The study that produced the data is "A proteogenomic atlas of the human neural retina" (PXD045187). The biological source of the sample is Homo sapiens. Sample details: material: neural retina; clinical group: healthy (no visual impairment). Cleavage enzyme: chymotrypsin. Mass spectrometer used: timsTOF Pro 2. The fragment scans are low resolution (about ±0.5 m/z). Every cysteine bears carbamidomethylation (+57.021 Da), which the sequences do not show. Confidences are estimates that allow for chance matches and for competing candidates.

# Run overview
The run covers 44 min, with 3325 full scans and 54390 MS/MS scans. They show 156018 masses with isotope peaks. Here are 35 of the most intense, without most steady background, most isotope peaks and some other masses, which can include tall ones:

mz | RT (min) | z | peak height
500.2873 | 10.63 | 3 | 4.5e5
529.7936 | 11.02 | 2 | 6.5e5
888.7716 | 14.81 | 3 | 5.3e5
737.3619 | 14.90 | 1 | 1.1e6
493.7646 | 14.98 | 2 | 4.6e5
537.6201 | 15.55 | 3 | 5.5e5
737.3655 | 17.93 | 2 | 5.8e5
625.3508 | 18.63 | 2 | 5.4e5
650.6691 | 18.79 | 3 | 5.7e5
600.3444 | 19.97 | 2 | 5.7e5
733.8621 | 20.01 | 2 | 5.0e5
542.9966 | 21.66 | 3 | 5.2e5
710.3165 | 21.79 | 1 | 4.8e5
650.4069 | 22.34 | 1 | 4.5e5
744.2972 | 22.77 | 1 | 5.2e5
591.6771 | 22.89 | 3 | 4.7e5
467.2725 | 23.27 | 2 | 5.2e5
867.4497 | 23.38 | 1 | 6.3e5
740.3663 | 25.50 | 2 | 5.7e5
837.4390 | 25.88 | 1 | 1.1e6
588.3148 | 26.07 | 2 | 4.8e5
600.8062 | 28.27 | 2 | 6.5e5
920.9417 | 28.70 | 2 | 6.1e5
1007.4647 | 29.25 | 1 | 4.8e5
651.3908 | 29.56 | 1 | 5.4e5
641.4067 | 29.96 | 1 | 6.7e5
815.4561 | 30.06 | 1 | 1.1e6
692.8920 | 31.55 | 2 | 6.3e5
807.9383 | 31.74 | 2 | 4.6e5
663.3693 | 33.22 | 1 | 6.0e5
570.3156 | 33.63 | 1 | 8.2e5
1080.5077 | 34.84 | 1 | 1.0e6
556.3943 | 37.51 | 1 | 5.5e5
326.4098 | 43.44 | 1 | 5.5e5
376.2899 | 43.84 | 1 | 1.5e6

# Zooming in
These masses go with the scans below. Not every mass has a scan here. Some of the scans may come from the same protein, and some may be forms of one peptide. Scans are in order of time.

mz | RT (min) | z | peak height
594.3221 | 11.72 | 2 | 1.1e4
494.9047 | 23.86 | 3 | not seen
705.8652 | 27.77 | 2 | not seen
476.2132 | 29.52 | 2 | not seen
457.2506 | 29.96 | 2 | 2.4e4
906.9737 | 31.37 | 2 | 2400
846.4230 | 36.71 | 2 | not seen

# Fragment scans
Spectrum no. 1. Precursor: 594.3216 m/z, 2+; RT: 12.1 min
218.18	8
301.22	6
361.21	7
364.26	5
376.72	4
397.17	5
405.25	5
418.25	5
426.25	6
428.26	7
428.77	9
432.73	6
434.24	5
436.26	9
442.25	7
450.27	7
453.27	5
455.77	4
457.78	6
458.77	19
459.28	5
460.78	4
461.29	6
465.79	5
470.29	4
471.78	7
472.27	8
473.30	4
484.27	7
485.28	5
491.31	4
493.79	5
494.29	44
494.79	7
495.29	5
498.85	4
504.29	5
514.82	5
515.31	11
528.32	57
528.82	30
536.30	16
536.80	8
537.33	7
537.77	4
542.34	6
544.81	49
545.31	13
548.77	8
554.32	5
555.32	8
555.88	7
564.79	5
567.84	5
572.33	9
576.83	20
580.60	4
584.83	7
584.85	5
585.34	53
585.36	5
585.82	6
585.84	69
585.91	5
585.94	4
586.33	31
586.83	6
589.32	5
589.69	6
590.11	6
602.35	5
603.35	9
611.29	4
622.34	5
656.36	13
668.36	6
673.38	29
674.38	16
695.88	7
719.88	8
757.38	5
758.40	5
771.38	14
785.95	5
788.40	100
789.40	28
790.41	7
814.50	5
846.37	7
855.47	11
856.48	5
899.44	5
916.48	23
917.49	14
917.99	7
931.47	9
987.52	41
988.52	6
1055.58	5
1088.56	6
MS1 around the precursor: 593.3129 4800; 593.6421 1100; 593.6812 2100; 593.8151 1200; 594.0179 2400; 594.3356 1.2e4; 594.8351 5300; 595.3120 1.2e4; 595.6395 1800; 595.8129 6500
Marked peaks: b(8)^2 at 436.26; y(8)^2 at 458.77; y(4) at 473.30; y(9)^2 at 494.29; b(5) at 515.31; b(10)^2 at 528.32; y(10)^2 at 544.81; p-H2O^2 at 585.34; b(6) at 586.33; y(5) at 602.35; y(6)-NH3 at 656.36; y(6) at 673.38; y(6) isotope at 674.38; y(7)-NH3 at 771.38; y(7) at 788.40; y(7) isotope at 789.40; y(8)-NH3 at 899.44; y(8) at 916.48; y(8) isotope at 917.49; y(9) at 987.52; y(9) isotope at 988.52; b(10) at 1055.58; y(10) at 1088.56
Proposed sequence: VTAKDAERAIN (firm)
Source protein: ELAV-like protein 1 (ELAVL1, Q15717)

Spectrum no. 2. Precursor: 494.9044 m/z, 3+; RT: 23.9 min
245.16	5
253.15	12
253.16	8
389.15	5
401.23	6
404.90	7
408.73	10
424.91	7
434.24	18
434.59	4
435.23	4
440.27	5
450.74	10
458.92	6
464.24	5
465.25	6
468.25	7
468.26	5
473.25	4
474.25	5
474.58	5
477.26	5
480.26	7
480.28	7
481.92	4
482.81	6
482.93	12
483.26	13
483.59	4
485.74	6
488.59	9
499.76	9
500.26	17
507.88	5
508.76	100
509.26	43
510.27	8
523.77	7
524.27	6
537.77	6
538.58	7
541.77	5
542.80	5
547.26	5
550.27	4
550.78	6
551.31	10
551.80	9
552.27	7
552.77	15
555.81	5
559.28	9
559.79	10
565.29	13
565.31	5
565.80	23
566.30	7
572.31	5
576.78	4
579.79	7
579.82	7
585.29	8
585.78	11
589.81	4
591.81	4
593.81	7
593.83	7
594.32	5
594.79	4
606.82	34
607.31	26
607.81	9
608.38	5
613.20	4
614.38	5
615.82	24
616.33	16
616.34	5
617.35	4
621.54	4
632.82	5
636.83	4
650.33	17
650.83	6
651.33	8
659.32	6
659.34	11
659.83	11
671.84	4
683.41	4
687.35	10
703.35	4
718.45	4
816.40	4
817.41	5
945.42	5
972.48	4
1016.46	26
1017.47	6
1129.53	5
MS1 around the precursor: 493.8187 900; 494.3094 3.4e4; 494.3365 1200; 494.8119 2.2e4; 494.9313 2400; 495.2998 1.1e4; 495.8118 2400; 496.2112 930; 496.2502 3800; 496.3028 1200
Marked peaks: y(2) at 253.15; b(7)^2 at 408.73; b(8)^2 at 473.25; b(9)-H2O^2 at 499.76; b(9)^2 at 508.76; b(10)^2 at 565.29; b(11)-H2O^2 at 606.82; b(11)^2 at 615.82; b(5) at 616.33; b(12)-H2O^2 at 650.33; b(12)^2 at 659.34; b(6) at 687.35; b(7) at 816.40; b(8) at 945.42; b(9) at 1016.46; b(9) isotope at 1017.47; b(10) at 1129.53
Proposed sequence: DKRSEAEEAITSF (firm)
Source protein: ELAV-like protein 1 (ELAVL1, Q15717)

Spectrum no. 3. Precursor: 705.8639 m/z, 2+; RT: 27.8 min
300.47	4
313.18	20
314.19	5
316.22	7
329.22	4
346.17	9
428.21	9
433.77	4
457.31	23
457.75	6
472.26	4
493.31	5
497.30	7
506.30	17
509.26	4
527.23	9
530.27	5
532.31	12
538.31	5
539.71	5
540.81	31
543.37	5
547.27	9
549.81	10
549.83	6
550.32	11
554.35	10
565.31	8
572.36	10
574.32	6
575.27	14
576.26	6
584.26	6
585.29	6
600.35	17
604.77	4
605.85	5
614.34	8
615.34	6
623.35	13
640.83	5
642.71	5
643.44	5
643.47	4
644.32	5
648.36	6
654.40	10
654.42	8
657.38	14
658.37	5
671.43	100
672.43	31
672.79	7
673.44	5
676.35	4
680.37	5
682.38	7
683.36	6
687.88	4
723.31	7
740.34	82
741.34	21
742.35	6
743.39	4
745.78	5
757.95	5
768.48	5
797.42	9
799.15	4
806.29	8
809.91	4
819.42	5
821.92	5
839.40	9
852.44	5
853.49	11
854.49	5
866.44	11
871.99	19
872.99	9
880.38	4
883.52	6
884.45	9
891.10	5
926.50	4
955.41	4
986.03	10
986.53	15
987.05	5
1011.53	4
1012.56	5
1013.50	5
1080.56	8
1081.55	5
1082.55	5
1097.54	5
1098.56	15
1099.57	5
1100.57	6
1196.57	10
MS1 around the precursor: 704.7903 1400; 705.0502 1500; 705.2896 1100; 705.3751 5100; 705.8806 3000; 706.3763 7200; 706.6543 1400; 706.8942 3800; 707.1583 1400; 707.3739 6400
Marked peaks: y(2) at 313.18; b(3) at 316.22; b(9)^2 at 506.30; b(10)-H2O^2 at 540.81; b(10)^2 at 549.81; b(5)-H2O at 554.35; b(5) at 572.36; b(11)^2 at 623.35; b(6)-NH3 at 654.40; b(6) at 671.43; b(6) isotope at 672.43; y(6)-NH3 at 723.31; y(6) at 740.34; y(6) isotope at 741.34; b(7) at 768.48; y(7) at 839.40; b(9) at 1011.53; b(10)-H2O at 1080.56; b(10) at 1098.56; b(10) isotope at 1099.57; y(10) at 1196.57
Proposed sequence: TITKQVPNESFF (firm)
Source protein: Nucleosome assembly protein 1-like 4 (NAP1L4, Q99733)

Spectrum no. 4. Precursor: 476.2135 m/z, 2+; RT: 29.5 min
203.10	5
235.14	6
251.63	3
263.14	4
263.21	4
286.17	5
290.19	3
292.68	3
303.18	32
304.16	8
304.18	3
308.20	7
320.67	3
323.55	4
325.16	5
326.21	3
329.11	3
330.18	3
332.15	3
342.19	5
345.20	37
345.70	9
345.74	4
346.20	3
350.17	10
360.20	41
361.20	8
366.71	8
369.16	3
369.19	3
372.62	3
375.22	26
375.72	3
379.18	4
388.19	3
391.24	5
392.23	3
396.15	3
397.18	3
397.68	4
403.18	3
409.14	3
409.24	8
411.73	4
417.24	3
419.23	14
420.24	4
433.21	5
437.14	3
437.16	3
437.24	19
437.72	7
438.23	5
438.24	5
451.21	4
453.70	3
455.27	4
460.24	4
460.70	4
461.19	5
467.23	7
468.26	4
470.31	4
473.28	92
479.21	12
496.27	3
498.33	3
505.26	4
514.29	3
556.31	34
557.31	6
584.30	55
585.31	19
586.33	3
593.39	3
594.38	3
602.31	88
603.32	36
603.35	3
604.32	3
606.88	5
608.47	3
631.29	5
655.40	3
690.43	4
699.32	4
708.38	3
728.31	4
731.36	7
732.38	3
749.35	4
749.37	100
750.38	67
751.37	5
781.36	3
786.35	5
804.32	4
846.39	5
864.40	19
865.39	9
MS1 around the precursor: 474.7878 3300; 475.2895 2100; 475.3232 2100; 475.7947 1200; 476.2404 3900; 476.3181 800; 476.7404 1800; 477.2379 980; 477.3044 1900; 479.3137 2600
Marked peaks: b(2) at 203.10; y(2) at 303.18; b(3)-H2O at 332.15; y(3)-H2O at 342.19; b(3) at 350.17; y(3) at 360.20; y(3) isotope at 361.20; y(6)^2 at 375.22; b(4)-H2O at 461.19; y(4) at 473.28; b(4) at 479.21; y(5) at 602.31; y(5) isotope at 603.32; b(6)-H2O at 631.29; y(6)-H2O at 731.36; y(6)-H2O isotope at 732.38; y(6) at 749.37; b(7) at 786.35; y(7)-H2O at 846.39; y(7) at 864.40; y(7) isotope at 865.39
Proposed sequence: SDFEIGHF (firm)
Source protein: Nucleosome assembly protein 1-like 4 (NAP1L4, Q99733)

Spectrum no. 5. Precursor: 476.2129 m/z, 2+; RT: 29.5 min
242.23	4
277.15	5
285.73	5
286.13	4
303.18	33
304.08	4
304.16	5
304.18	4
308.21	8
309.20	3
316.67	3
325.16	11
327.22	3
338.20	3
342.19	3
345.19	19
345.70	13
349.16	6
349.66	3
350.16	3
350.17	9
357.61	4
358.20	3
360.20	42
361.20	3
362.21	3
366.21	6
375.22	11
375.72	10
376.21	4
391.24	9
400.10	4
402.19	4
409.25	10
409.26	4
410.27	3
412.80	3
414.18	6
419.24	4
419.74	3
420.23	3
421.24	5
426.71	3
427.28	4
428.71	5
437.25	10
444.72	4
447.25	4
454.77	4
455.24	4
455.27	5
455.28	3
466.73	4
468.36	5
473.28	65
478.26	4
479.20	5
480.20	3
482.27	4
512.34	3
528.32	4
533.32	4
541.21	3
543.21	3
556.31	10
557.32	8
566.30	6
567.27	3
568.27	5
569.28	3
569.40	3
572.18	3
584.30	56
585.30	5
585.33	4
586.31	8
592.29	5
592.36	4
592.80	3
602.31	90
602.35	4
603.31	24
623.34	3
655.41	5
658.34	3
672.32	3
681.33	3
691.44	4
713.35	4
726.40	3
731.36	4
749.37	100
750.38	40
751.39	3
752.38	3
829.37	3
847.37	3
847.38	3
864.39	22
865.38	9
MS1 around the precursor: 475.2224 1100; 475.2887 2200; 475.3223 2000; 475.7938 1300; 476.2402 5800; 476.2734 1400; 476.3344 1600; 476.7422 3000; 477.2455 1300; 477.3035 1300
The same precursor as scan 4 and at about the same time. The peaks in common include scan 4's b(4), y(2), y(3), y(4), y(5), y(6), y(6)^2 and y(7).
Marked peaks: y(2) at 303.18; y(3)-H2O at 342.19; b(3) at 350.17; y(3) at 360.20; y(3) isotope at 361.20; y(6)^2 at 375.22; y(4) at 473.28; b(4) at 479.20; b(5) at 592.29; y(5) at 602.31; y(6)-H2O at 731.36; y(6) at 749.37; y(6) isotope at 750.38; y(7) at 864.39; y(7) isotope at 865.38
Proposed sequence: SDFEIGHF (firm)
Source protein: Nucleosome assembly protein 1-like 4 (NAP1L4, Q99733)

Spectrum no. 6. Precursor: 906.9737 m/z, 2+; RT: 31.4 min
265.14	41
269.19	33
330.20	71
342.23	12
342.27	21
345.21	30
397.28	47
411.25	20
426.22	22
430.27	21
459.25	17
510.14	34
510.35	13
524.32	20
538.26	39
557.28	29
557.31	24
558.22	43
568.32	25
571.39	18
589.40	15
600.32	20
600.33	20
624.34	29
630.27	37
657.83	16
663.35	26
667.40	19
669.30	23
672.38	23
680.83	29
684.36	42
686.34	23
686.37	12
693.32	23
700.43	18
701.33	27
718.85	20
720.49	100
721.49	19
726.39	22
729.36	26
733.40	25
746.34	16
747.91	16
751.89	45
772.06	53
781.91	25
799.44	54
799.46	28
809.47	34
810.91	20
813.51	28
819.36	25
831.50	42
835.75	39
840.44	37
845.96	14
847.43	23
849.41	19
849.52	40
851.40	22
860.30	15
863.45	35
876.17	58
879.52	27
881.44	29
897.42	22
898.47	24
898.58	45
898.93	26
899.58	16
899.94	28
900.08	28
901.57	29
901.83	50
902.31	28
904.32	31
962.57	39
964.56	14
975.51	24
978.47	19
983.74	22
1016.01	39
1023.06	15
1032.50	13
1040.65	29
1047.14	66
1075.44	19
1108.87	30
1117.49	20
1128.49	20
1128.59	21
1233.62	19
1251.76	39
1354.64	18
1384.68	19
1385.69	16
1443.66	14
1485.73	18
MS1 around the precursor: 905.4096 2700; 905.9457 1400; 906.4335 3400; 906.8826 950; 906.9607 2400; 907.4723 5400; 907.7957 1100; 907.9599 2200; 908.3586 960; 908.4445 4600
Marked peaks: y(2) at 269.19; b(3) at 330.20; y(3) at 397.28; b(4)-H2O at 411.25; y(4) at 510.35; b(5) at 557.28; b(6)-NH3 at 669.30; b(6) at 686.34; y(6) at 720.49; y(6) isotope at 721.49; b(7) at 849.41; y(7) at 849.52; y(14)^2 at 863.45; y(8) at 964.56; b(9)-H2O at 1075.44; y(11) at 1384.68; y(11) isotope at 1385.69
Proposed sequence: SELVQEYDEPILKHL (firm)
Source protein: Nucleosome assembly protein 1-like 4 (NAP1L4, Q99733)

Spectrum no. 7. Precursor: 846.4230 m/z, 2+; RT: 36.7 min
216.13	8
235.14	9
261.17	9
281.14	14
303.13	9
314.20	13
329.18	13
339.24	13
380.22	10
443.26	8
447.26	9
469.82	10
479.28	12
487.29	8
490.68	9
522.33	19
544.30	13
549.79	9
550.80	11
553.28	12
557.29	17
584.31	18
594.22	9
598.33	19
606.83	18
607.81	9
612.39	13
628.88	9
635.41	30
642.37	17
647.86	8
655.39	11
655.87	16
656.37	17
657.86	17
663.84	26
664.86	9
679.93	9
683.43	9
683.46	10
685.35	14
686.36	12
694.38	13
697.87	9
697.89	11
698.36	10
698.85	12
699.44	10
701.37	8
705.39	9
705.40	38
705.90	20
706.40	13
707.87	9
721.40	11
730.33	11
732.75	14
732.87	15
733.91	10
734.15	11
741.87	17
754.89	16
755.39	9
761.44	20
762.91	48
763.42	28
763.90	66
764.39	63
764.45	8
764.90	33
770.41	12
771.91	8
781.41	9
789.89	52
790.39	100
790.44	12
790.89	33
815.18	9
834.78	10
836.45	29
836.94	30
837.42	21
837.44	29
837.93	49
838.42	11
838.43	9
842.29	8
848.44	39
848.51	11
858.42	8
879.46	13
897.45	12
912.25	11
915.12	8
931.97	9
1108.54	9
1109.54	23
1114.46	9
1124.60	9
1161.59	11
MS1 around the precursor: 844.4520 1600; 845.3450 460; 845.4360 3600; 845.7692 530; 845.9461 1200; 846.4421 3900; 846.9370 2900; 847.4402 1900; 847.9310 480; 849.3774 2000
Marked peaks: y(2)-H2O at 261.17; b(3) at 339.24; y(4) at 522.33; b(5) at 584.31; y(5) at 635.41; b(6) at 685.35; b(13)^2 at 763.90; y(6) at 764.39; y(13)^2 at 789.89; y(7) at 879.46; y(9) at 1108.54
Proposed sequence: LPQNMTQDELRSLF (firm)
Source protein: ELAV-like protein 1 (ELAVL1, Q15717)

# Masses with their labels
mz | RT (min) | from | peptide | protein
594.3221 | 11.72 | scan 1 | VTAKDAERAIN | ELAVL1
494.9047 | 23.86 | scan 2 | DKRSEAEEAITSF | ELAVL1
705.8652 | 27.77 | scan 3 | TITKQVPNESFF | NAP1L4
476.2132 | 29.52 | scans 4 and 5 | SDFEIGHF | NAP1L4
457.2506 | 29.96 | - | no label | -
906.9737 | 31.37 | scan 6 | SELVQEYDEPILKHL | NAP1L4
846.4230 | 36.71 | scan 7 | LPQNMTQDELRSLF | ELAVL1

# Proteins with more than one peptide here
- Scans 1, 2 and 7: 3 peptides of ELAV-like protein 1 (ELAVL1, Q15717). These scans cover residues 27-40, 69-79 and 155-167 of its 326 residues.
- Scans 3, 4, 5 and 6: 3 peptides of Nucleosome assembly protein 1-like 4 (NAP1L4, Q99733). These scans cover residues 174-188, 279-290 and 315-322 of its 375 residues.